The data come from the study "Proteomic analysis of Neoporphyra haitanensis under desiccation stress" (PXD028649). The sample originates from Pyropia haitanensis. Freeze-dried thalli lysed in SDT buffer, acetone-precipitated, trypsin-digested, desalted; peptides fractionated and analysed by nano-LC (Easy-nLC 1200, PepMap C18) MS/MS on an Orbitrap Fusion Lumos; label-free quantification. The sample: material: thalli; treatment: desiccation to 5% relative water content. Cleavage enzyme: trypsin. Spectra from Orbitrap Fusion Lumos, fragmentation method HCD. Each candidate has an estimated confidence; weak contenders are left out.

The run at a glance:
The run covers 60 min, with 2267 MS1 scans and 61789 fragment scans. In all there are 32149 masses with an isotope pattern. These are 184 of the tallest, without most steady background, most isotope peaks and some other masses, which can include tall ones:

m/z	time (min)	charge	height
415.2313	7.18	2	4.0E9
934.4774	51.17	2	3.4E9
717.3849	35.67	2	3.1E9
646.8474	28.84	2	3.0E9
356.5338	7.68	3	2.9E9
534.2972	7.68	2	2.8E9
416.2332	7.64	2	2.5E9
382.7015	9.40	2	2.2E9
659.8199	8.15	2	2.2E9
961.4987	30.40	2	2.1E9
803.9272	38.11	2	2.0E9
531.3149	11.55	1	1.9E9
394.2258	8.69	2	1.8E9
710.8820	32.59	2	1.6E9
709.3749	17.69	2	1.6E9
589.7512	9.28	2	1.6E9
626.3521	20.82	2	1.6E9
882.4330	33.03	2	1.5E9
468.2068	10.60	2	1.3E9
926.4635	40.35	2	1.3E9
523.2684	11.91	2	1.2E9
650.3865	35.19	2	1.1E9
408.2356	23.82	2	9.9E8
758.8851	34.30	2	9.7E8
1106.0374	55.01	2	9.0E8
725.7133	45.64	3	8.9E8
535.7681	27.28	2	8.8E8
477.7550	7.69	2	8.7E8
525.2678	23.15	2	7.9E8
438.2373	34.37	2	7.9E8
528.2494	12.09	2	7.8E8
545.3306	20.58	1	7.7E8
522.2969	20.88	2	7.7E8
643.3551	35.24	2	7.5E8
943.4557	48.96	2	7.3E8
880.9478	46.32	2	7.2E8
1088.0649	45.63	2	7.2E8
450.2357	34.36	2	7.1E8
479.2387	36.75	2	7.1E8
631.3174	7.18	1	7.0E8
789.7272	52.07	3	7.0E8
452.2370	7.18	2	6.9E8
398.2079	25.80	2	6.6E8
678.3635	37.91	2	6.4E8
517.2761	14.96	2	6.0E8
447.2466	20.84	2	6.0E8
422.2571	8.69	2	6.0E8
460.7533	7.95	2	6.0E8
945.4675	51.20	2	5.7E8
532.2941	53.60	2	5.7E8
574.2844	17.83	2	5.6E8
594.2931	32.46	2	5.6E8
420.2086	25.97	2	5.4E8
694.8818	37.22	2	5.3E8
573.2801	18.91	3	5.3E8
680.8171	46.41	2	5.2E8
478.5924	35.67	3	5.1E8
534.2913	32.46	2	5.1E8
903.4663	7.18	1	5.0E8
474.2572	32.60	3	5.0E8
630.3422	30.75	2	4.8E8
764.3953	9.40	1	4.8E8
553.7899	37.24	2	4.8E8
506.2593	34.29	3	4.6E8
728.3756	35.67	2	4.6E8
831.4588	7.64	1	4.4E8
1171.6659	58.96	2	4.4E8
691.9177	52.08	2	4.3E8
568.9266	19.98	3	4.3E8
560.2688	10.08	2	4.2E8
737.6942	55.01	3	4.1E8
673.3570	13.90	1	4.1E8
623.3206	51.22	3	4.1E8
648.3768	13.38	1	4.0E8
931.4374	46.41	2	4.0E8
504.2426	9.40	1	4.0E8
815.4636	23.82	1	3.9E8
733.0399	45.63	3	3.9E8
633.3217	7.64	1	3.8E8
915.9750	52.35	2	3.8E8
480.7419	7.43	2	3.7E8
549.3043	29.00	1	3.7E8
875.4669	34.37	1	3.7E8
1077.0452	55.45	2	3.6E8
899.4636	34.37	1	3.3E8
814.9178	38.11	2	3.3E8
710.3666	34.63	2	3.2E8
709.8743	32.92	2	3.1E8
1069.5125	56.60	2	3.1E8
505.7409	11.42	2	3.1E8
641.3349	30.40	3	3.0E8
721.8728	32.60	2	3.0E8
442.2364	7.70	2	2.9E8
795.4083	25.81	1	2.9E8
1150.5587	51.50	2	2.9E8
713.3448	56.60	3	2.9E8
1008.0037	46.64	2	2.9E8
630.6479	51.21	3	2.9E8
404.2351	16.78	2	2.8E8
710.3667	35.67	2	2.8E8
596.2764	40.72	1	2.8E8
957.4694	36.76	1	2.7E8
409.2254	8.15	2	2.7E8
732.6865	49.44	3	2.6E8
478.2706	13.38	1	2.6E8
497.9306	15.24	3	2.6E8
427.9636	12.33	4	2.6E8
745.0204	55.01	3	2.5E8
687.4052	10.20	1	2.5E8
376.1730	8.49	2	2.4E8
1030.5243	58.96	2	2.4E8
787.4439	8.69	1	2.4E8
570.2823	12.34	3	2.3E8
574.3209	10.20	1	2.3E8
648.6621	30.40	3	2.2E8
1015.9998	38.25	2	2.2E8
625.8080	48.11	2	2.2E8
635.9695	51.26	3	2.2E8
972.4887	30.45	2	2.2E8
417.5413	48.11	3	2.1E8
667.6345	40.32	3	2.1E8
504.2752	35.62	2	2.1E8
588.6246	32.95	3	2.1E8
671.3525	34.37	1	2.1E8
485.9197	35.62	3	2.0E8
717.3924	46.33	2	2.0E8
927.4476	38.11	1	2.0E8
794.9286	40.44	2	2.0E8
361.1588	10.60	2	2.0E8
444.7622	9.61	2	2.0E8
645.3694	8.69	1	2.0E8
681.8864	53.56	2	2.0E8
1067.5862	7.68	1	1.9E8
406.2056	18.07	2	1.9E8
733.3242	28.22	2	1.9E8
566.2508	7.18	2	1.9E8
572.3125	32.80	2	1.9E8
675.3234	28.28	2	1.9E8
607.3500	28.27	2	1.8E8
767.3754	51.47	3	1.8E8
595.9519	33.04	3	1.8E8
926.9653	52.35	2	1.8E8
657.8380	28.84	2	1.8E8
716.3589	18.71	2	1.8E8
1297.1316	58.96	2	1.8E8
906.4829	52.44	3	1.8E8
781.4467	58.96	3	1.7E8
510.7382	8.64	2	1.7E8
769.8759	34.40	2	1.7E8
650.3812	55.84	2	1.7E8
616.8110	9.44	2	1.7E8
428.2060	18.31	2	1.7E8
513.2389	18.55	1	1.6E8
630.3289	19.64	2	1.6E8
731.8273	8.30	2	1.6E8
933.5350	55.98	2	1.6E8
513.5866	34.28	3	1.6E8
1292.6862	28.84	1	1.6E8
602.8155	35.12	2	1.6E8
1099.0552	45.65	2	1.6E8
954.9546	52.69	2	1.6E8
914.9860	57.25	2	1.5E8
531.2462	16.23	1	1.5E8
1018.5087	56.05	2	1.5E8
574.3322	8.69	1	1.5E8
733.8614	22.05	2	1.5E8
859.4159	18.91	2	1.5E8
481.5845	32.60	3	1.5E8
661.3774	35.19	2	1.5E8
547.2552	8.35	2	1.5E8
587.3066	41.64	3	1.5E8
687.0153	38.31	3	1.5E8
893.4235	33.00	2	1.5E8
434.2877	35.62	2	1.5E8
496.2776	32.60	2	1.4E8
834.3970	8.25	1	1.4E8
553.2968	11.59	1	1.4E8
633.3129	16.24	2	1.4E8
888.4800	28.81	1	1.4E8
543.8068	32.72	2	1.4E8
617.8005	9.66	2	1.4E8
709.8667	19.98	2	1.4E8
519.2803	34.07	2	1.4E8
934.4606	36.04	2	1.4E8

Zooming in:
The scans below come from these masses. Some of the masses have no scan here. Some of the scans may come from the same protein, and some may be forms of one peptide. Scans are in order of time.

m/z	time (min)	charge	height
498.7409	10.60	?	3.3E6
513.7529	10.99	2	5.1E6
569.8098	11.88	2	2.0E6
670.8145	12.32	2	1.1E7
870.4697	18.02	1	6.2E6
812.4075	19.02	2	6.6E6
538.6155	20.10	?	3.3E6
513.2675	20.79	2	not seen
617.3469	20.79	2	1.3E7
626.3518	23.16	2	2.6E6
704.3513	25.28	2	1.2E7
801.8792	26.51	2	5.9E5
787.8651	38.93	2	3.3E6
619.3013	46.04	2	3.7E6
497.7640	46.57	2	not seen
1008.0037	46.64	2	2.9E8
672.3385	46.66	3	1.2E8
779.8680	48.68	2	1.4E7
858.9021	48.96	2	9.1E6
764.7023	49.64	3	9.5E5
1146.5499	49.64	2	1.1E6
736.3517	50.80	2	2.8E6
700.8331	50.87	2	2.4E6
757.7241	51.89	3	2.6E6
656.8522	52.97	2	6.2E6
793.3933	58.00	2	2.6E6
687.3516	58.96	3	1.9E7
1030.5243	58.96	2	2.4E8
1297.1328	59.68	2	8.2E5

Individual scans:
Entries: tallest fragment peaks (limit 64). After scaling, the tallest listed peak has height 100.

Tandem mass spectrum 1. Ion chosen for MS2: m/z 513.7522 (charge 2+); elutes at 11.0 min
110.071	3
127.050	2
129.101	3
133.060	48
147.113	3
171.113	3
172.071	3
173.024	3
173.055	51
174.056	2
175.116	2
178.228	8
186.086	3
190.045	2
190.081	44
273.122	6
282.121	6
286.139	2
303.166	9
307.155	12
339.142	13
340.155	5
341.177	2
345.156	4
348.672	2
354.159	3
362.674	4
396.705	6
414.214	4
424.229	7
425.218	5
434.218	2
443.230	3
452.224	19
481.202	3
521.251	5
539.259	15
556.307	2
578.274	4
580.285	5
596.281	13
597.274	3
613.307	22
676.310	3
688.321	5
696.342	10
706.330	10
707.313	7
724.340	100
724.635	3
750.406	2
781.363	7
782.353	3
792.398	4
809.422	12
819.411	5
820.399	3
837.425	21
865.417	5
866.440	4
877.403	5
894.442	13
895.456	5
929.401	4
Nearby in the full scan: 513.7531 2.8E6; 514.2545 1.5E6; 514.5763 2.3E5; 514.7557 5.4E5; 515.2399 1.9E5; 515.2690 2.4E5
Matched peaks: 133.060 (y1), 190.081 (y2), 303.166 (y3), 282.121 (b3), 339.142 (b4), 452.224 (b5), 539.259 (b6), 596.281 (b7), 724.340 (b8), 362.674 (b8^2), 837.425 (b9), 894.442 (b10), 172.071 (y2-H2O), 173.055 (y2-NH3), 286.139 (y3-NH3), 865.417 (y9-NH3), 127.050 (b2-H2O), 434.218 (b5-H2O), 521.251 (b6-H2O), 578.274 (b7-H2O), 706.330 (b8-H2O), 707.313 (b8-NH3), 354.159 (b8-NH3^2), 819.411 (b9-H2O), 820.399 (b9-NH3), 424.229 (a5), 696.342 (a8), 171.113 (int(GL)), 186.086 (int(GQ)), 273.122 (int(SGQ)), 110.071 (imm H), 174.056 (y2-NH3 13C)
Best match: GSHGLSGQIGN (almost certain, 99%)
Source protein: C-phycocyanin alpha chain (cpcA, Q1XDA9, Pyropia yezoensis)

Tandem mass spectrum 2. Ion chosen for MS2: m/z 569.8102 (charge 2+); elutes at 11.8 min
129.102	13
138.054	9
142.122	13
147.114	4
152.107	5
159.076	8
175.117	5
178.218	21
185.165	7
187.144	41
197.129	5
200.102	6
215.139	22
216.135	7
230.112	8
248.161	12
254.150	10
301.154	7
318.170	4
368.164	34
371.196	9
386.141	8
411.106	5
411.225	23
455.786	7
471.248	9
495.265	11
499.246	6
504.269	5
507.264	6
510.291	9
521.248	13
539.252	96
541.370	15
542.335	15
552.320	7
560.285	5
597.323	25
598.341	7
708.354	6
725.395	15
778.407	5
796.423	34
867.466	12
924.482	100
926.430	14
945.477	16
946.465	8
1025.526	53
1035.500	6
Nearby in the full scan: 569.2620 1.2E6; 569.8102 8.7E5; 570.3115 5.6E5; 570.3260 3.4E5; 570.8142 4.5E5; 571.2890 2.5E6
Matched peaks: 147.114 (y1), 248.161 (y2), 411.225 (y3), 510.291 (y4), 597.323 (y5), 725.395 (y6), 796.423 (y7), 867.466 (y8), 924.482 (y9), 1025.526 (y10), 215.139 (b2), 129.102 (y1-H2O), 708.354 (y6-NH3), 778.407 (y7-H2O), 504.269 (y10-H2O^2), 197.129 (b2-H2O), 254.150 (b3-H2O), 187.144 (a2), 159.076 (int(TG)), 200.102 (int(AQ)), 230.112 (int(TGA)), 301.154 (int(TGAA))
Best match: ITGAAQSVYTK (almost certain, 99%)
Source protein: C-phycocyanin alpha chain (cpcA, Q1XDA9, Pyropia yezoensis)

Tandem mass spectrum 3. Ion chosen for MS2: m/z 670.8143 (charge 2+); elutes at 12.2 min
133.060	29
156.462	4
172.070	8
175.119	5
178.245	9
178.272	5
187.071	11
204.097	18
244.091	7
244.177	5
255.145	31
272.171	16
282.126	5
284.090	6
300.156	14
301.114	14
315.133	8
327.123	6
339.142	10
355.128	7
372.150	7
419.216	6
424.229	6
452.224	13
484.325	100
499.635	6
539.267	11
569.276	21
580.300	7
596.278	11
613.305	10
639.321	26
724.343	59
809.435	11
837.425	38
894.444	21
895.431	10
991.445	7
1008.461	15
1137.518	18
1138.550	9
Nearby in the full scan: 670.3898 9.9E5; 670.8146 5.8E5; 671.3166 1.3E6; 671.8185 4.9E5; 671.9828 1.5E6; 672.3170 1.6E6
Compared with scan 1, the neutral mass is about 314.12 Da heavier. Recurring here: that scan's b4, b5, b6, b7, b8, b9, b10 and y1.
Matched peaks: 133.060 (y1), 204.097 (y2), 339.142 (b4), 452.224 (b5), 539.267 (b6), 596.278 (b7), 724.343 (b8), 837.425 (b9), 419.216 (b9^2), 894.444 (b10), 1137.518 (b12), 569.276 (b12^2), 187.071 (y2-NH3), 315.133 (y3-H2O), 991.445 (b11-NH3), 424.229 (a5), 172.070 (int(GN)), 301.114 (int(GNE)), 372.150 (int(GNEA))
Best match: GSHGLSGQIGNEAN (almost certain, 99%)
Source protein: C-phycocyanin alpha chain (cpcA, Q1XDA9, Pyropia yezoensis)

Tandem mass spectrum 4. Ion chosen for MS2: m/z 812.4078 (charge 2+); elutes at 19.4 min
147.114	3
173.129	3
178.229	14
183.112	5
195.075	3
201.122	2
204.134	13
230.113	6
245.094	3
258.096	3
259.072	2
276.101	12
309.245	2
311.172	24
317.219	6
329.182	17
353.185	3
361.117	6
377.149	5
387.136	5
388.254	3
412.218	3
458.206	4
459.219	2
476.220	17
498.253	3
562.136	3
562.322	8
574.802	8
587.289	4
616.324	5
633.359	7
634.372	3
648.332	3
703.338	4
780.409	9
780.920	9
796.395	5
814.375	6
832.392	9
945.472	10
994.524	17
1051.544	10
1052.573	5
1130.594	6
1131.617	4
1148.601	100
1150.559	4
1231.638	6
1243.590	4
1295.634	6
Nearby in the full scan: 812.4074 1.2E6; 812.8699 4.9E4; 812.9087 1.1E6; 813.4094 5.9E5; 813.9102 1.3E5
Matched peaks: 147.114 (y1), 204.134 (y2), 317.219 (y3), 388.254 (y4), 562.322 (y6), 633.359 (y7), 994.524 (y10), 1051.544 (y11), 1148.601 (y12), 574.802 (y12^2), 1295.634 (y13), 201.122 (b2), 329.182 (b3), 476.220 (b4), 616.324 (y7-NH3), 1130.594 (y12-H2O), 1231.638 (y13-CH4SO), 703.338 (y14-H2O^2), 183.112 (b2-H2O), 311.172 (b3-H2O), 412.218 (b4-CH4SO), 458.206 (b4-H2O), 173.129 (a2), 780.409 (prec-CH4SO^2), 230.113 (int(TQ)), 245.094 (int(M[Oxidation]P)), 276.101 (int(QM[Oxidation])), 353.185 (int(PGPT)), 377.149 (int(TQM[Oxidation]))
Best match: VTQM[Oxidation]PGPTYASSAIGK (almost certain, 99%)
Source protein: C-phycocyanin alpha chain (cpcA, Q1XDA9, Pyropia yezoensis)

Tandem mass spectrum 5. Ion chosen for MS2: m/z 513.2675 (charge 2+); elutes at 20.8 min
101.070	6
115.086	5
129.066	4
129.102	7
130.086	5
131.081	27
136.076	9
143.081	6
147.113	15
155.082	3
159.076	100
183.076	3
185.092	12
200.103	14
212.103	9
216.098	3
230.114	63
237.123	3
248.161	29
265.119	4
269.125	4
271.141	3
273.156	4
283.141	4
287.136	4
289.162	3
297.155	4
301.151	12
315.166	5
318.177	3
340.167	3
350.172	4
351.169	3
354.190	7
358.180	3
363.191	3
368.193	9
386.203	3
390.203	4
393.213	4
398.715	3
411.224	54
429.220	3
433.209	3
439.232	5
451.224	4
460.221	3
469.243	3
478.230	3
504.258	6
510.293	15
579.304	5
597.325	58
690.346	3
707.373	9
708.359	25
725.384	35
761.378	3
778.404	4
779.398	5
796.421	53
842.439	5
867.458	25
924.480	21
Compared with scan 2, the neutral mass is about 113.09 Da lighter. Recurring here: scan 2's y2, y3, y4, y5, y6, y7, y8 and y9.
Matched peaks: 147.113 (y1), 248.161 (y2), 411.224 (y3), 510.293 (y4), 597.325 (y5), 725.384 (y6), 796.421 (y7), 398.715 (y7^2), 867.458 (y8), 924.480 (y9), 159.076 (b2), 230.114 (b3), 301.151 (b4), 129.102 (y1-H2O), 130.086 (y1-NH3), 393.213 (y3-H2O), 707.373 (y6-H2O), 708.359 (y6-NH3), 354.190 (y6-H2O^2), 778.404 (y7-H2O), 779.398 (y7-NH3), 390.203 (y7-NH3^2), 212.103 (b3-H2O), 283.141 (b4-H2O), 131.081 (a2), 273.156 (a4), 504.258 (prec-H2O^2), 115.086 (int(AA-CO)), 129.066 (int(GA)), 143.081 (int(AA)), 200.103 (int(AQ)), 216.098 (int(QS)), 237.123 (int(YT-CO)), 265.119 (int(YT)), 269.125 (int(AQS-H2O)), 271.141 (int(AAQ)), 287.136 (int(AQS)), 297.155 (int(QSV-H2O)), 315.166 (int(QSV)), 350.172 (int(SVY)), 386.203 (int(AQSV)), 478.230 (int(QSVY)), 101.070 (imm Q), 136.076 (imm Y)
Best match: TGAAQSVYTK (almost certain, 99%)
Source protein: C-phycocyanin alpha chain (cpcA, Q1XDA9, Pyropia yezoensis)

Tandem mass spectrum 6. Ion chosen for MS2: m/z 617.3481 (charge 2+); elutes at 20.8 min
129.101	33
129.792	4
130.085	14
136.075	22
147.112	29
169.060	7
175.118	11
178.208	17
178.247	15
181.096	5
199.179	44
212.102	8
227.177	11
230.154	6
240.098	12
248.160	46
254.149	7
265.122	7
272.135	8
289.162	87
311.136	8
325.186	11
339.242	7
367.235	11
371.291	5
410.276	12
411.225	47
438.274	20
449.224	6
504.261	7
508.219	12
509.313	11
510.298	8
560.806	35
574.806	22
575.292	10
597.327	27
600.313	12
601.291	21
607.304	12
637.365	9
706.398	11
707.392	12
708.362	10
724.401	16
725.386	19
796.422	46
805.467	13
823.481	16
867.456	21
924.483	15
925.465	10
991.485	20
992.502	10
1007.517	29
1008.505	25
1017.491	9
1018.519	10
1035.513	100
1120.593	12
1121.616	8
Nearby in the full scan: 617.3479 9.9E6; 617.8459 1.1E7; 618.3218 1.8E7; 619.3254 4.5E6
Relative to scan 2, the neutral mass is about 95.08 Da heavier. Recurring here: scan 2's y2, y3, y4, y5, y6, y7, y8 and y9. Moved by the same mass: scan 2's y10 to 1120.593 (y11 here).
Matched peaks: 147.112 (y1), 248.160 (y2), 411.225 (y3), 510.298 (y4), 597.327 (y5), 725.386 (y6), 796.422 (y7), 867.456 (y8), 924.483 (y9), 1007.517 (y10), 504.261 (y10^2), 1120.593 (y11), 560.806 (y11^2), 227.177 (b2), 367.235 (b4), 438.274 (b5), 509.313 (b6), 637.365 (b7), 724.401 (b8), 823.481 (b9), 129.101 (y1-H2O), 130.085 (y1-NH3), 230.154 (y2-H2O), 708.362 (y6-NH3), 706.398 (b8-H2O), 805.467 (b9-H2O), 199.179 (a2), 339.242 (a4), 410.276 (a5), 212.102 (int(T[Dehydrated]GA)), 254.149 (int(IT[Dehydrated]G)), 325.186 (int(IT[Dehydrated]GA)), 136.075 (imm Y)
Best match: LIT[Dehydrated]GAAQSVYTK (highly likely, 90%)
Source protein: C-phycocyanin alpha chain (cpcA, Q1XDA9, Pyropia yezoensis)

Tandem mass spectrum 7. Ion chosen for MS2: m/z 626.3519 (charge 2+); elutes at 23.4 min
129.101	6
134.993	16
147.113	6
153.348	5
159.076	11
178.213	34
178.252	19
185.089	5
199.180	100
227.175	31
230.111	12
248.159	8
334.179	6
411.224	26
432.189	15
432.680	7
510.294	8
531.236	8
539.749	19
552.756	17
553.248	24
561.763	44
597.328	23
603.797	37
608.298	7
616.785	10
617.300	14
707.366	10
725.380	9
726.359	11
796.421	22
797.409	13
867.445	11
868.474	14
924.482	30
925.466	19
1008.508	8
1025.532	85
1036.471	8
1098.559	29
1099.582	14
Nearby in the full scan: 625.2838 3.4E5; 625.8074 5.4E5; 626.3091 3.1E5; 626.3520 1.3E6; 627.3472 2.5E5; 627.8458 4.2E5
Relative to scan 6, this peptide measures about 18.01 Da heavier. Shared peaks include that scan's y2, y3, y4, y5, y6, y7, y8 and y9. Shifted by that mass: scan 6's y10 to 1025.532.
Matched peaks: 147.113 (y1), 248.159 (y2), 411.224 (y3), 510.294 (y4), 597.328 (y5), 725.380 (y6), 796.421 (y7), 867.445 (y8), 924.482 (y9), 1025.532 (y10), 227.175 (b2), 129.101 (y1-H2O), 707.366 (y6-H2O), 1008.508 (y10-NH3), 199.180 (a2), 159.076 (int(TG)), 230.111 (int(TGA))
Best match: LITGAAQSVYTK (almost certain, 99%)
Source protein: C-phycocyanin alpha chain (cpcA, Q1XDA9, Pyropia yezoensis)

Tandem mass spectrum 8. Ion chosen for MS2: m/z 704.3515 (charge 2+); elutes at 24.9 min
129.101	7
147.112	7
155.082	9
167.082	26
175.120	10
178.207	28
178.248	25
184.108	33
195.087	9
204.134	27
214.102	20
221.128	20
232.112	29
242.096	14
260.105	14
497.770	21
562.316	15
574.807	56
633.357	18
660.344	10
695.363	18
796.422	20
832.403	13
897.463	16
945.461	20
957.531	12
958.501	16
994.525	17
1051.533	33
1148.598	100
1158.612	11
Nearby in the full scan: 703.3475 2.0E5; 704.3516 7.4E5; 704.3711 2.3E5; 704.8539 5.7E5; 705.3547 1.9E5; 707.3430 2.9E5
Compared with scan 4, the neutral mass is about 216.11 Da lighter. Recurring here: that scan's y1, y2, y6, y7, y10, y11, y12 and y12^2. Moved by the same mass: scan 4's b4 to 260.105 (b2 here).
Matched peaks: 147.112 (y1), 204.134 (y2), 562.316 (y6), 633.357 (y7), 796.422 (y8), 897.463 (y9), 994.525 (y10), 497.770 (y10^2), 1051.533 (y11), 1148.598 (y12), 574.807 (y12^2), 260.105 (b2), 129.101 (y1-H2O), 242.096 (b2-H2O), 232.112 (a2), 155.082 (int(PG))
Best match: QMPGPTYASSAIGK (almost certain, 99%)
Source protein: C-phycocyanin alpha chain (cpcA, Q1XDA9, Pyropia yezoensis)

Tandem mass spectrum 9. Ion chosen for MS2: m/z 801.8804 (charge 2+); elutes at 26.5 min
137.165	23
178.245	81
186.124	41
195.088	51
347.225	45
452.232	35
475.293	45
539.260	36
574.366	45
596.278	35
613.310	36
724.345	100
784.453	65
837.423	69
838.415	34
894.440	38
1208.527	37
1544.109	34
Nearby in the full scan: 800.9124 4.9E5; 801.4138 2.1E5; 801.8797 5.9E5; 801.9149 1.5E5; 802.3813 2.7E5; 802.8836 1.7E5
Compared with scan 3, this peptide measures about 262.13 Da heavier. Shared peaks include that scan's b5, b6, b7, b8, b9 and b10.
Matched peaks: 452.232 (b5), 539.260 (b6), 596.278 (b7), 724.345 (b8), 837.423 (b9), 894.440 (b10)
Best match: GSHGLSGQIGNEANVY (highly likely, 90%)
Source protein: C-phycocyanin alpha chain (cpcA, Q1XDA9, Pyropia yezoensis)

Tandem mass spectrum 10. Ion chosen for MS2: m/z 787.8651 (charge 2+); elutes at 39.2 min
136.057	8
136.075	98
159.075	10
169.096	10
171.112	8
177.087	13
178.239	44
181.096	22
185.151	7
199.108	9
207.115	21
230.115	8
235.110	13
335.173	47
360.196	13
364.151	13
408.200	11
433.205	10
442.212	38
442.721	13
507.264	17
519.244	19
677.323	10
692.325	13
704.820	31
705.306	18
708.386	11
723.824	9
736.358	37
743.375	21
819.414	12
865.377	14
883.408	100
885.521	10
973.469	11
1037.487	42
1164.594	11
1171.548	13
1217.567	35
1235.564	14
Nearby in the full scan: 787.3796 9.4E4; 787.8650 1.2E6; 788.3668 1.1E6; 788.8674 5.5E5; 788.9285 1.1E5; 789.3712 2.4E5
Matched peaks: 177.087 (y2), 692.325 (y7), 408.200 (b3), 507.264 (b4), 736.358 (b6), 883.408 (b7), 1037.487 (b9), 1235.564 (b11), 159.075 (y2-H2O), 865.377 (b7-H2O), 1217.567 (b11-H2O), 171.112 (int(PT-CO)), 181.096 (int(PT-H2O)), 199.108 (int(PT)), 207.115 (int(YA-CO)), 230.115 (int(TQ)), 235.110 (int(YA)), 136.075 (imm Y)
Best match: FPYVTQM[Oxidation]PGPTYAS (almost certain, 99%)
Source protein: C-phycocyanin alpha chain (cpcA, Q1XDA9, Pyropia yezoensis)

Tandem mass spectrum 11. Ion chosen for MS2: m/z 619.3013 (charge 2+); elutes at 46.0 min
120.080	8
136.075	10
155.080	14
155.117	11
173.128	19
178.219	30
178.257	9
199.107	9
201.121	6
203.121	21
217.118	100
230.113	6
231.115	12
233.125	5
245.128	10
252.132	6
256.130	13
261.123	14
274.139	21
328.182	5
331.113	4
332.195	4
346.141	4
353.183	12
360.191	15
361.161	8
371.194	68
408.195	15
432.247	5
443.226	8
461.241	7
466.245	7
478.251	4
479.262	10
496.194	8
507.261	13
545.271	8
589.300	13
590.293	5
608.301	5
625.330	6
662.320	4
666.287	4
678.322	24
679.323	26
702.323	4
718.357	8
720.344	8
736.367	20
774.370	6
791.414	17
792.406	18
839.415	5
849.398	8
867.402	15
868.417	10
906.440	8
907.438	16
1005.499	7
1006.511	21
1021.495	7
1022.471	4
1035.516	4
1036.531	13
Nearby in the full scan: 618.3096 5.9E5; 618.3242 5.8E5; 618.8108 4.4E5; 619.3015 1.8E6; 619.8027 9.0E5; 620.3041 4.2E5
Against scan 10, this peptide measures about 337.13 Da lighter. Recurring here: scan 10's b3, b4 and b6.
Matched peaks: 217.118 (y2), 274.139 (y3), 371.194 (y4), 245.128 (b2), 408.195 (b3), 507.261 (b4), 608.301 (b5), 736.367 (b6), 867.402 (b7), 1021.495 (b9), 199.107 (y2-H2O), 256.130 (y3-H2O), 353.183 (y4-H2O), 590.293 (b5-H2O), 718.357 (b6-H2O), 849.398 (b7-H2O), 479.262 (a4), 839.415 (a7), 155.080 (int(PG)), 173.128 (int(VT-CO)), 201.121 (int(VT)), 230.113 (int(TQ)), 252.132 (int(PGP)), 261.123 (int(PY)), 360.191 (int(PYV)), 461.241 (int(PYVT)), 589.300 (int(PYVTQ)), 720.344 (int(PYVTQM)), 120.080 (imm F), 136.075 (imm Y)
Best match: FPYVTQMPGPT (almost certain, 99%)
Source protein: C-phycocyanin alpha chain (cpcA, Q1XDA9, Pyropia yezoensis)

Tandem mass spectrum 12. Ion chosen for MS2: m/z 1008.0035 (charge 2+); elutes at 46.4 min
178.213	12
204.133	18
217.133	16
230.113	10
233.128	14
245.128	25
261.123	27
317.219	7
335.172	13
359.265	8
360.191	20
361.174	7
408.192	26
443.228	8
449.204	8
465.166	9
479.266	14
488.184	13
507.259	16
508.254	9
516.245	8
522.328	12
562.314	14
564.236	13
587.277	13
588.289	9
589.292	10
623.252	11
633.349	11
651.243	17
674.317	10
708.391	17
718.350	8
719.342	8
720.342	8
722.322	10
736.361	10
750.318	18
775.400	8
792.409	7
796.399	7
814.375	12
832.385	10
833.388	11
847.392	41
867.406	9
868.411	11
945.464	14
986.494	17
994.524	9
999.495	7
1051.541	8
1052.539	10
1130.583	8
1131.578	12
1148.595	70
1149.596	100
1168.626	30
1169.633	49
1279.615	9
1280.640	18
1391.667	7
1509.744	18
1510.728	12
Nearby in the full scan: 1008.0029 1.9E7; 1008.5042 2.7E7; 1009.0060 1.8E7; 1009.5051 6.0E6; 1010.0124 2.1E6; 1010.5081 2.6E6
Against scan 8, this peptide measures about 607.30 Da heavier. Shared peaks include scan 8's y2, y6, y7, y10, y11 and y12. Moved by the same mass: scan 8's b2 to 867.406 (b7 here).
Matched peaks: 204.133 (y2), 317.219 (y3), 562.314 (y6), 633.349 (y7), 994.524 (y10), 1051.541 (y11), 1148.595 (y12), 1279.615 (y13), 245.128 (b2), 408.192 (b3), 507.259 (b4), 736.361 (b6), 867.406 (b7), 1130.583 (y12-H2O), 1131.578 (y12-NH3), 718.350 (b6-H2O), 719.342 (b6-NH3), 217.133 (a2), 479.266 (a4), 999.495 (prec-NH3^2), 360.191 (int(PYV)), 516.245 (int(PGPTY)), 587.277 (int(PGPTYA)), 589.292 (int(PYVTQ)), 720.342 (int(PYVTQM)), 1052.539 (y11 13C)
Best match: FPYVTQMPGPTYASSAIGK (almost certain, 99%)
Source protein: C-phycocyanin alpha chain (cpcA, Q1XDA9, Pyropia yezoensis)

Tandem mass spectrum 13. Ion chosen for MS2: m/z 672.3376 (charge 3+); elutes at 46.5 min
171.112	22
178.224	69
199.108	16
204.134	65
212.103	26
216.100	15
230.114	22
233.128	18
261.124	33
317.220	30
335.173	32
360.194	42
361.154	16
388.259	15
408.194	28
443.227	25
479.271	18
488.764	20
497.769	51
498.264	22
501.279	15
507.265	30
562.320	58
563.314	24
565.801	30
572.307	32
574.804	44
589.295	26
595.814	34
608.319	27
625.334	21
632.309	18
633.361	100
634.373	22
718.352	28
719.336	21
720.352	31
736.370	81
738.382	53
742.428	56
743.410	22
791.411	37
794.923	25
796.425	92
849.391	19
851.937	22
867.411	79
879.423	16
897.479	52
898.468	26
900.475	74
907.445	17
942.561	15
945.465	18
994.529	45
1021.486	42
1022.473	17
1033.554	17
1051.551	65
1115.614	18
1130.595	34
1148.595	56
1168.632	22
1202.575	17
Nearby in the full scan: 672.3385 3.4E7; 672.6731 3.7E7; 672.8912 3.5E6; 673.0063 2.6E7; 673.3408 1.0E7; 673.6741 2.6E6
Same neutral mass as scan 12, at another charge and at about the same time. The peaks in common include that scan's b7, y2, y3, y6, y7, y10, y11 and y12.
Matched peaks: 204.134 (y2), 317.220 (y3), 388.259 (y4), 562.320 (y6), 633.361 (y7), 796.425 (y8), 897.479 (y9), 994.529 (y10), 497.769 (y10^2), 1051.551 (y11), 1148.595 (y12), 574.804 (y12^2), 408.194 (b3), 507.265 (b4), 608.319 (b5), 736.370 (b6), 867.411 (b7), 1021.486 (b9), 488.764 (y10-H2O^2), 1033.554 (y11-H2O), 1130.595 (y12-H2O), 565.801 (y12-H2O^2), 718.352 (b6-H2O), 719.336 (b6-NH3), 849.391 (b7-H2O), 1202.575 (b11-NH3), 479.271 (a4), 171.112 (int(IG)), 199.108 (int(PT)), 212.103 (int(TQ-H2O)), 230.114 (int(TQ)), 233.128 (int(PY-CO)), 261.124 (int(PY)), 360.194 (int(PYV)), 361.154 (int(TQM))
Best match: FPYVTQMPGPTYASSAIGK (almost certain, 98%)
Source protein: C-phycocyanin alpha chain (cpcA, Q1XDA9, Pyropia yezoensis)

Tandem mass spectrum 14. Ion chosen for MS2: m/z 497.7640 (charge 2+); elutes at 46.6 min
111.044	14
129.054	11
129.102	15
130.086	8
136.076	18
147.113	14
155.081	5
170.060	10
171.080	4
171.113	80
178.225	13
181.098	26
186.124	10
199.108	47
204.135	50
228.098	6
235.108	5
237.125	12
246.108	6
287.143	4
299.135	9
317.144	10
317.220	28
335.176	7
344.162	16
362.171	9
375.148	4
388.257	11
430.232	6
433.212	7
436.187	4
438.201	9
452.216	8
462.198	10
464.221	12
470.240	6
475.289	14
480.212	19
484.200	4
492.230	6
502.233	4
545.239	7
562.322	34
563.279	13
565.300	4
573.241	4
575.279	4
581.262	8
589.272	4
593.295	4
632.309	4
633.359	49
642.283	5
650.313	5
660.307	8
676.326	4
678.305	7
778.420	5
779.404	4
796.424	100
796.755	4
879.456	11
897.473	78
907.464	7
Compared with scan 8, the neutral mass is about 413.17 Da lighter. The peaks in common include that scan's y1, y2, y6, y7, y8 and y9.
Matched peaks: 147.113 (y1), 204.135 (y2), 317.220 (y3), 388.257 (y4), 475.289 (y5), 562.322 (y6), 633.359 (y7), 796.424 (y8), 897.473 (y9), 199.108 (b2), 362.171 (b3), 433.212 (b4), 678.305 (b7), 129.102 (y1-H2O), 130.086 (y1-NH3), 186.124 (y2-H2O), 778.420 (y8-H2O), 779.404 (y8-NH3), 879.456 (y9-H2O), 181.098 (b2-H2O), 344.162 (b3-H2O), 502.233 (b5-H2O), 660.307 (b7-H2O), 171.113 (a2), 650.313 (a7), 228.098 (int(ASS-H2O)), 235.108 (int(YA)), 246.108 (int(ASS)), 136.076 (imm Y)
Best match: PTYASSAIGK (almost certain, 99%)
Source protein: C-phycocyanin alpha chain (cpcA, Q1XDA9, Pyropia yezoensis)

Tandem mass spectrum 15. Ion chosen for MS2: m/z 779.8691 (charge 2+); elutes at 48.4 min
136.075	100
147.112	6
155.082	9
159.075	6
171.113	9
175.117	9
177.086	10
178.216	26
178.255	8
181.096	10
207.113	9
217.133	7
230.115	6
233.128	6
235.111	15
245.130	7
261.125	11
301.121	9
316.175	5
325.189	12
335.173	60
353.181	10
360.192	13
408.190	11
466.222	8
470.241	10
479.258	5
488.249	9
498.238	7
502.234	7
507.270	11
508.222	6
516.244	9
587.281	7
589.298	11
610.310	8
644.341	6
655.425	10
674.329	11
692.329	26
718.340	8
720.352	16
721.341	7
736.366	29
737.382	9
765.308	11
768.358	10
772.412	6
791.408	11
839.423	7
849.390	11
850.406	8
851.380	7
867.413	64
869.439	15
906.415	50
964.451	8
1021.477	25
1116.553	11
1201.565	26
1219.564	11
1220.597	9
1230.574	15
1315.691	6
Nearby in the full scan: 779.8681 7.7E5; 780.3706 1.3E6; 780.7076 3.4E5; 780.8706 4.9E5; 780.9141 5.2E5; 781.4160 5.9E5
Against scan 10, the neutral mass is about 15.99 Da lighter. Shared peaks include that scan's b3, b4, b6, y2 and y7. Shifted by that mass: that scan's b7 to 867.413, b9 to 1021.477, b11 to 1219.564.
Matched peaks: 177.086 (y2), 692.329 (y7), 245.130 (b2), 408.190 (b3), 507.270 (b4), 736.366 (b6), 867.413 (b7), 964.451 (b8), 1021.477 (b9), 1219.564 (b11), 159.075 (y2-H2O), 849.390 (b7-H2O), 1201.565 (b11-H2O), 217.133 (a2), 353.181 (int(PGPT)), 360.192 (int(PYV)), 516.244 (int(PGPTY)), 587.281 (int(PGPTYA)), 589.298 (int(PYVTQ)), 136.075 (imm Y)
Best match: FPYVTQMPGPTYAS (almost certain, 99%)
Source protein: C-phycocyanin alpha chain (cpcA, Q1XDA9, Pyropia yezoensis)

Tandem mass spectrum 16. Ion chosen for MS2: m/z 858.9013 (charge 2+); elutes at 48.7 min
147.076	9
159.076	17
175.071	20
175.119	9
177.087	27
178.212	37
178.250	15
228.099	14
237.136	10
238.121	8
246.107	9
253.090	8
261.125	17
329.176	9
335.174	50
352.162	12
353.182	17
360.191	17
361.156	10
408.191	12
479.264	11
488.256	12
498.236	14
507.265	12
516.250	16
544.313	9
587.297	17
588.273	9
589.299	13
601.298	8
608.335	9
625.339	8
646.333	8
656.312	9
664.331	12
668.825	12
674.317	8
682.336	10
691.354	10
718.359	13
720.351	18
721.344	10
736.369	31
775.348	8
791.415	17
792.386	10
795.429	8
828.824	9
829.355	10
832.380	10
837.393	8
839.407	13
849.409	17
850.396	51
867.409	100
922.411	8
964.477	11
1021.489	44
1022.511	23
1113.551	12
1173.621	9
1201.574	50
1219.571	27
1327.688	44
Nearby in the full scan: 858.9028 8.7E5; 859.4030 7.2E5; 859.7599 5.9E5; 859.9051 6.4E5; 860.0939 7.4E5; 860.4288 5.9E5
Against scan 15, this peptide measures about 158.06 Da heavier. The peaks in common include scan 15's b3, b4, b6, b7, b9 and b11. Moved by the same mass: that scan's y7 to 850.396 (y9 here).
Matched peaks: 177.087 (y2), 850.396 (y9), 408.191 (b3), 507.265 (b4), 736.369 (b6), 867.409 (b7), 964.477 (b8), 1021.489 (b9), 1219.571 (b11), 159.076 (y2-H2O), 246.107 (y3-H2O), 832.380 (y9-H2O), 718.359 (b6-H2O), 849.409 (b7-H2O), 1201.574 (b11-H2O), 479.264 (a4), 353.182 (int(PGPT)), 360.191 (int(PYV)), 361.156 (int(TQM)), 516.250 (int(PGPTY)), 589.299 (int(PYVTQ))
Best match: FPYVTQMPGPTYASSA (almost certain, 99%)
Source protein: C-phycocyanin alpha chain (cpcA, Q1XDA9, Pyropia yezoensis)

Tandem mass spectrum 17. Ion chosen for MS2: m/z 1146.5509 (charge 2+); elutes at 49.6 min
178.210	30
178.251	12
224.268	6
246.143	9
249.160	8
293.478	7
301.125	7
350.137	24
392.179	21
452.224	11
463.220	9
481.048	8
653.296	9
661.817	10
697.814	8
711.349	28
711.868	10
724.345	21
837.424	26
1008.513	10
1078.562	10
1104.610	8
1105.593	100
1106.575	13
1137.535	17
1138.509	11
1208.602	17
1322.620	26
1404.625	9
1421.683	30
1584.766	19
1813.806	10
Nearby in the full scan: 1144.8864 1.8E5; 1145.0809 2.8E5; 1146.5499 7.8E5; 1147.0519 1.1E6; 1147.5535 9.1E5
Against scan 9, this peptide measures about 689.34 Da heavier. The peaks in common include that scan's b5, b8 and b9.
Matched peaks: 246.143 (y2), 452.224 (b5), 724.345 (b8), 837.424 (b9), 1008.513 (b11), 1137.535 (b12), 1322.620 (b14), 661.817 (b14^2), 1421.683 (b15), 711.349 (b15^2), 1584.766 (b16), 463.220 (y4-NH3), 653.296 (b14-NH3^2), 350.137 (int(DYA))
Best match: GSHGLSGQIGNEANVYLDYAIN (highly likely, 90%)
Source protein: C-phycocyanin alpha chain (cpcA, Q1XDA9, Pyropia yezoensis)

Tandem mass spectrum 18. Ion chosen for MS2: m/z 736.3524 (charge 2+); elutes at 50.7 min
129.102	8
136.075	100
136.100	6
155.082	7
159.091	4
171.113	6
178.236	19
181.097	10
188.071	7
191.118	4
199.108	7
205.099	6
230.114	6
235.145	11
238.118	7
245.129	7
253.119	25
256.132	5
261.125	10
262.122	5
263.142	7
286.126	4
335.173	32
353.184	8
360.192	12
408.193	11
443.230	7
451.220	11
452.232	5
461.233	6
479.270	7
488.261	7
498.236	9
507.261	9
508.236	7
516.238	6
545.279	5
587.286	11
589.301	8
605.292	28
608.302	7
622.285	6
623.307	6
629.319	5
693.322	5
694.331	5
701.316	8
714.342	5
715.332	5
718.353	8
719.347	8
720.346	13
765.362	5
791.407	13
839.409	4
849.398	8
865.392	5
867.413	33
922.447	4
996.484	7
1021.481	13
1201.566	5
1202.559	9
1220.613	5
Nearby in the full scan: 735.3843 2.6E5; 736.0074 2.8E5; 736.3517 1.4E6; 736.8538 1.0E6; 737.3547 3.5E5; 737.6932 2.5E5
Compared with scan 15, the neutral mass is about 87.03 Da lighter. Shared peaks include scan 15's b2, b3, b4, b7 and b9. Moved by the same mass: that scan's y7 to 605.292 (y6 here).
Matched peaks: 253.119 (y2), 451.220 (y4), 508.236 (y5), 605.292 (y6), 245.129 (b2), 408.193 (b3), 507.261 (b4), 608.302 (b5), 867.413 (b7), 1021.481 (b9), 587.286 (y6-H2O), 718.353 (b6-H2O), 719.347 (b6-NH3), 849.398 (b7-H2O), 1201.566 (b11-H2O), 1202.559 (b11-NH3), 839.409 (a7), 155.082 (int(PG)), 171.113 (int(PT-CO)), 181.097 (int(PT-H2O)), 199.108 (int(PT)), 230.114 (int(TQ)), 235.145 (int(YV-CO)), 238.118 (int(GPT-H2O)), 256.132 (int(GPT)), 261.125 (int(PY)), 263.142 (int(YV)), 353.184 (int(PGPT)), 360.192 (int(PYV)), 589.301 (int(PYVTQ)), 136.075 (imm Y)
Best match: FPYVTQMPGPTYA (almost certain, 99%)
Source protein: C-phycocyanin alpha chain (cpcA, Q1XDA9, Pyropia yezoensis)

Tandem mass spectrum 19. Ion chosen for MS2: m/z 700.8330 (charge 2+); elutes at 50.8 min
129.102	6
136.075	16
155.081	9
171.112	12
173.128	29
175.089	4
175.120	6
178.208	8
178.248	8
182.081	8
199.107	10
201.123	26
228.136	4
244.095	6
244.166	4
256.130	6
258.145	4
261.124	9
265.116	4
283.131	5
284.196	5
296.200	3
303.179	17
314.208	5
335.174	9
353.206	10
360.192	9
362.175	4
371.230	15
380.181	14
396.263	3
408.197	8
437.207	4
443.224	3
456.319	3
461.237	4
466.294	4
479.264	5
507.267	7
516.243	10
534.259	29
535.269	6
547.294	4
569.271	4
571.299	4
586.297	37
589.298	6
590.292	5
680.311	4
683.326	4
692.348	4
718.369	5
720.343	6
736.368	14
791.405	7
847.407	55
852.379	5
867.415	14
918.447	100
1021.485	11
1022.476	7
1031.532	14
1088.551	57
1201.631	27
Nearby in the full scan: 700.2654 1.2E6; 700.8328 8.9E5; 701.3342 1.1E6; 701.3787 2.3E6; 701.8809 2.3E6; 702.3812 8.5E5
Compared with scan 18, the neutral mass is about 71.04 Da lighter. The peaks in common include that scan's b3, b4, b7 and b9. Shifted by that mass: that scan's y2 to 182.081 (y1 here), y4 to 380.181 (y3 here), y5 to 437.207 (y4 here), y6 to 534.259 (y5 here).
Matched peaks: 182.081 (y1), 283.131 (y2), 380.181 (y3), 437.207 (y4), 534.259 (y5), 408.197 (b3), 507.267 (b4), 736.368 (b6), 867.415 (b7), 1021.485 (b9), 265.116 (y2-H2O), 362.175 (y3-H2O), 516.243 (y5-H2O), 590.292 (b5-H2O), 718.369 (b6-H2O), 256.130 (int(GPT)), 360.192 (int(PYV)), 589.298 (int(PYVTQ)), 720.343 (int(PYVTQM)), 136.075 (imm Y)
Best match: FPYVTQMPGPTY (almost certain, 99%)
Source protein: C-phycocyanin alpha chain (cpcA, Q1XDA9, Pyropia yezoensis)

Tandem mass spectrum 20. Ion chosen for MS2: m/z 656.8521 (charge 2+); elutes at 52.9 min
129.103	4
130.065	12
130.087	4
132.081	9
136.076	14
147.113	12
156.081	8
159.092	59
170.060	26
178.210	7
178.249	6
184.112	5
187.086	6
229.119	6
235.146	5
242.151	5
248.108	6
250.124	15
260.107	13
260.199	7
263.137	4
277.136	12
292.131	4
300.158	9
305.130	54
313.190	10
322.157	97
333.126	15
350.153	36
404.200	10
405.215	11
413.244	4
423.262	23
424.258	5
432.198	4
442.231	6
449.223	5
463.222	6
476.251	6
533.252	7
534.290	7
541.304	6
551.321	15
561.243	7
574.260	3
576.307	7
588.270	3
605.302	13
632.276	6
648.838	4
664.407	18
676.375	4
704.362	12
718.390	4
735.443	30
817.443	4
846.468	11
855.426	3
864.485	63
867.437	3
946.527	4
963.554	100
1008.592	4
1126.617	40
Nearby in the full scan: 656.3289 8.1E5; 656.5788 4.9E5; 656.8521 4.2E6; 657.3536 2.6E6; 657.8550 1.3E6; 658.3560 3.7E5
Matched peaks: 147.113 (y1), 260.199 (y2), 423.262 (y3), 551.321 (y4), 664.407 (y5), 735.443 (y6), 864.485 (y7), 963.554 (y8), 1126.617 (y9), 350.153 (b2), 449.223 (b3), 129.103 (y1-H2O), 130.087 (y1-NH3), 534.290 (y4-NH3), 846.468 (y7-H2O), 946.527 (y8-NH3), 322.157 (a2), 229.119 (int(VE)), 242.151 (int(LQ)), 292.131 (int(QY)), 300.158 (int(VEA)), 313.190 (int(ALQ)), 405.215 (int(LQY)), 413.244 (int(VEAL)), 442.231 (int(EALQ)), 463.222 (int(YVEA)), 476.251 (int(ALQY)), 136.076 (imm Y), 159.092 (imm W)
Best match: WYVEALQYIK (almost certain, 99%)
Source protein: C-phycocyanin alpha chain (cpcA, Q1XDA9, Pyropia yezoensis)

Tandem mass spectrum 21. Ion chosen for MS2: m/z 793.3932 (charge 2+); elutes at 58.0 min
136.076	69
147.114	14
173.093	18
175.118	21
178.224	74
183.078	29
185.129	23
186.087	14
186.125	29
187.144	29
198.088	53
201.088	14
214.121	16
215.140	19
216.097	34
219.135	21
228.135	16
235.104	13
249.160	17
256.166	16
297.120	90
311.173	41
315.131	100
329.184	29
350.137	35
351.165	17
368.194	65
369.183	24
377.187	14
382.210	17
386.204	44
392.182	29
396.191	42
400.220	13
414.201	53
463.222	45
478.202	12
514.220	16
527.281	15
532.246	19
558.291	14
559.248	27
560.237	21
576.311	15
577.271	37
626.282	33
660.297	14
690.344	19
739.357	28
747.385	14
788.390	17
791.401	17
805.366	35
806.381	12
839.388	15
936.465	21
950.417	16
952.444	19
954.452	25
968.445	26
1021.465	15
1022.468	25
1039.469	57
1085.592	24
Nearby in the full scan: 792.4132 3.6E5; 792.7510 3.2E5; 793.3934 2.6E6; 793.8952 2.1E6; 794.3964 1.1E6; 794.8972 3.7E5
Matched peaks: 219.135 (y2), 201.088 (b2), 315.131 (b3), 414.201 (b4), 577.271 (b5), 690.344 (b6), 805.366 (b7), 968.445 (b8), 1039.469 (b9), 183.078 (b2-H2O), 297.120 (b3-H2O), 396.191 (b4-H2O), 559.248 (b5-H2O), 560.237 (b5-NH3), 950.417 (b8-H2O), 1021.465 (b9-H2O), 1022.468 (b9-NH3), 173.093 (a2), 386.204 (a4), 311.173 (int(INT-H2O)), 329.184 (int(INT)), 350.137 (int(DYA)), 377.187 (int(NVY)), 392.182 (int(YLD)), 400.220 (int(AINT)), 463.222 (int(LDYA)), 136.076 (imm Y)
Best match: EANVYLDYAINTLS (almost certain, 99%)
Source protein: C-phycocyanin alpha chain (cpcA, Q1XDA9, Pyropia yezoensis)

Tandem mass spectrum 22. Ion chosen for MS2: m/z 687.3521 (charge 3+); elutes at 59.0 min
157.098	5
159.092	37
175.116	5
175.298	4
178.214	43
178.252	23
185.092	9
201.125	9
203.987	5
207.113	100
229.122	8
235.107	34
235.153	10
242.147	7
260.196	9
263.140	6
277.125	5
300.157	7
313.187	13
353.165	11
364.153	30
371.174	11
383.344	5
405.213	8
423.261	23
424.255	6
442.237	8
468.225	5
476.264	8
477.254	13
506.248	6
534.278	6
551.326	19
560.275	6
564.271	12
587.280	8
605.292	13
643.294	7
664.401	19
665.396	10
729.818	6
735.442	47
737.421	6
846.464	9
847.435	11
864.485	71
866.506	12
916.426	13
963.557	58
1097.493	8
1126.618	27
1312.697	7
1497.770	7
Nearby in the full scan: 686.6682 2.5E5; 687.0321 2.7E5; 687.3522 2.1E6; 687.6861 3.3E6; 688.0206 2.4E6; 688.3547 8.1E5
Compared with scan 20, this peptide measures about 747.34 Da heavier. Shared peaks include scan 20's y2, y3, y4, y5, y6, y7, y8 and y9. Shifted by that mass: scan 20's b2 to 1097.493 (b9 here).
Matched peaks: 260.196 (y2), 423.261 (y3), 551.326 (y4), 664.401 (y5), 735.442 (y6), 864.485 (y7), 963.557 (y8), 1126.618 (y9), 1312.697 (y10), 235.107 (b2), 364.153 (b3), 564.271 (b5), 1097.493 (b9), 846.464 (y7-H2O), 916.426 (b8-H2O), 207.113 (a2), 157.098 (int(SP-CO)), 185.092 (int(SP)), 201.125 (int(LS)), 263.140 (int(YV)), 300.157 (int(VEA)), 313.187 (int(ALQ)), 371.174 (int(PSW)), 405.213 (int(LQY)), 159.092 (imm W)
Best match: SFELSPSWYVEALQYIK (almost certain, 99%)
Source protein: C-phycocyanin alpha chain (cpcA, Q1XDA9, Pyropia yezoensis)

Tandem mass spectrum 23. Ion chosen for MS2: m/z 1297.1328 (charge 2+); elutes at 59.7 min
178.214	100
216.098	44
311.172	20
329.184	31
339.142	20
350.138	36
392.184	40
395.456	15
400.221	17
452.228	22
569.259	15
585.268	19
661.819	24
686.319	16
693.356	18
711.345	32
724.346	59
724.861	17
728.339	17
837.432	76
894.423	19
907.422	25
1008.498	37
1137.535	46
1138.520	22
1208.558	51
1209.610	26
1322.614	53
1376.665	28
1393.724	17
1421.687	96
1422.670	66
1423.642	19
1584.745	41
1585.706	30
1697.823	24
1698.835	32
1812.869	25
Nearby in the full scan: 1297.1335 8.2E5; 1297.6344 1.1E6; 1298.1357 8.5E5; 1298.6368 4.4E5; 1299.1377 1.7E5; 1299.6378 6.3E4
Relative to scan 17, the neutral mass is about 301.16 Da heavier. Recurring here: that scan's b9, b11, b12, b14, b14^2, b15, b15^2 and b16.
Matched peaks: 339.142 (b4), 452.228 (b5), 724.346 (b8), 837.432 (b9), 1008.498 (b11), 1137.535 (b12), 569.259 (b12^2), 1208.558 (b13), 1322.614 (b14), 661.819 (b14^2), 1421.687 (b15), 711.345 (b15^2), 1584.745 (b16), 1697.823 (b17), 1812.869 (b18), 216.098 (int(NT)), 311.172 (int(INT-H2O)), 329.184 (int(INT)), 350.138 (int(DYA)), 392.184 (int(YLD)), 400.221 (int(AINT)), 1698.835 (b17 13C)
Best match: GSHGLSGQIGNEANVYLDYAINTLS (almost certain, 99%)
Source protein: C-phycocyanin alpha chain (cpcA, Q1XDA9, Pyropia yezoensis)

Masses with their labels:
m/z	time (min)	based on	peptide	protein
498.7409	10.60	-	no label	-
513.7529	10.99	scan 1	GSHGLSGQIGN	cpcA
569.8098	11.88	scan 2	ITGAAQSVYTK	cpcA
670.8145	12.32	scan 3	GSHGLSGQIGNEAN	cpcA
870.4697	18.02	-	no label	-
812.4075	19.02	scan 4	VTQM[Oxidation]PGPTYASSAIGK	cpcA
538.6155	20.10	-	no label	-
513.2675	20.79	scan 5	TGAAQSVYTK	cpcA
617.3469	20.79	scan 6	LIT[Dehydrated]GAAQSVYTK	cpcA
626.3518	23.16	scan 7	LITGAAQSVYTK	cpcA
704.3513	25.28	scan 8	QMPGPTYASSAIGK	cpcA
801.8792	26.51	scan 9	GSHGLSGQIGNEANVY	cpcA
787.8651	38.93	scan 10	FPYVTQM[Oxidation]PGPTYAS	cpcA
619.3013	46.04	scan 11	FPYVTQMPGPT	cpcA
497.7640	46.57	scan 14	PTYASSAIGK	cpcA
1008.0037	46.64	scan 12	FPYVTQMPGPTYASSAIGK	cpcA
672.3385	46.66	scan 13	FPYVTQMPGPTYASSAIGK	cpcA
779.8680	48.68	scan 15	FPYVTQMPGPTYAS	cpcA
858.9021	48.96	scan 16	FPYVTQMPGPTYASSA	cpcA
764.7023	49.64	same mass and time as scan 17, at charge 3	GSHGLSGQIGNEANVYLDYAIN	cpcA
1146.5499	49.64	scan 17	GSHGLSGQIGNEANVYLDYAIN	cpcA
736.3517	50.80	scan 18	FPYVTQMPGPTYA	cpcA
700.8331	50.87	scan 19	FPYVTQMPGPTY	cpcA
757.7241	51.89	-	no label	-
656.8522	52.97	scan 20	WYVEALQYIK	cpcA
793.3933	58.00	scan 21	EANVYLDYAINTLS	cpcA
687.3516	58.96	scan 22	SFELSPSWYVEALQYIK	cpcA
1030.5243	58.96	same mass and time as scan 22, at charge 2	SFELSPSWYVEALQYIK	cpcA
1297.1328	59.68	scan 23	GSHGLSGQIGNEANVYLDYAINTLS	cpcA

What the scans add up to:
- Scans 1, 2, 3, 4, 5, 6, 7, 8, 9, 10, 11, 12, 13, 14, 15, 16, 17, 18, 19, 20, 21, 22 and 23: 20 peptides of C-phycocyanin alpha chain (cpcA, Q1XDA9, Pyropia yezoensis). These scans cover residues 51-81 and 121-162 of its 162 residues.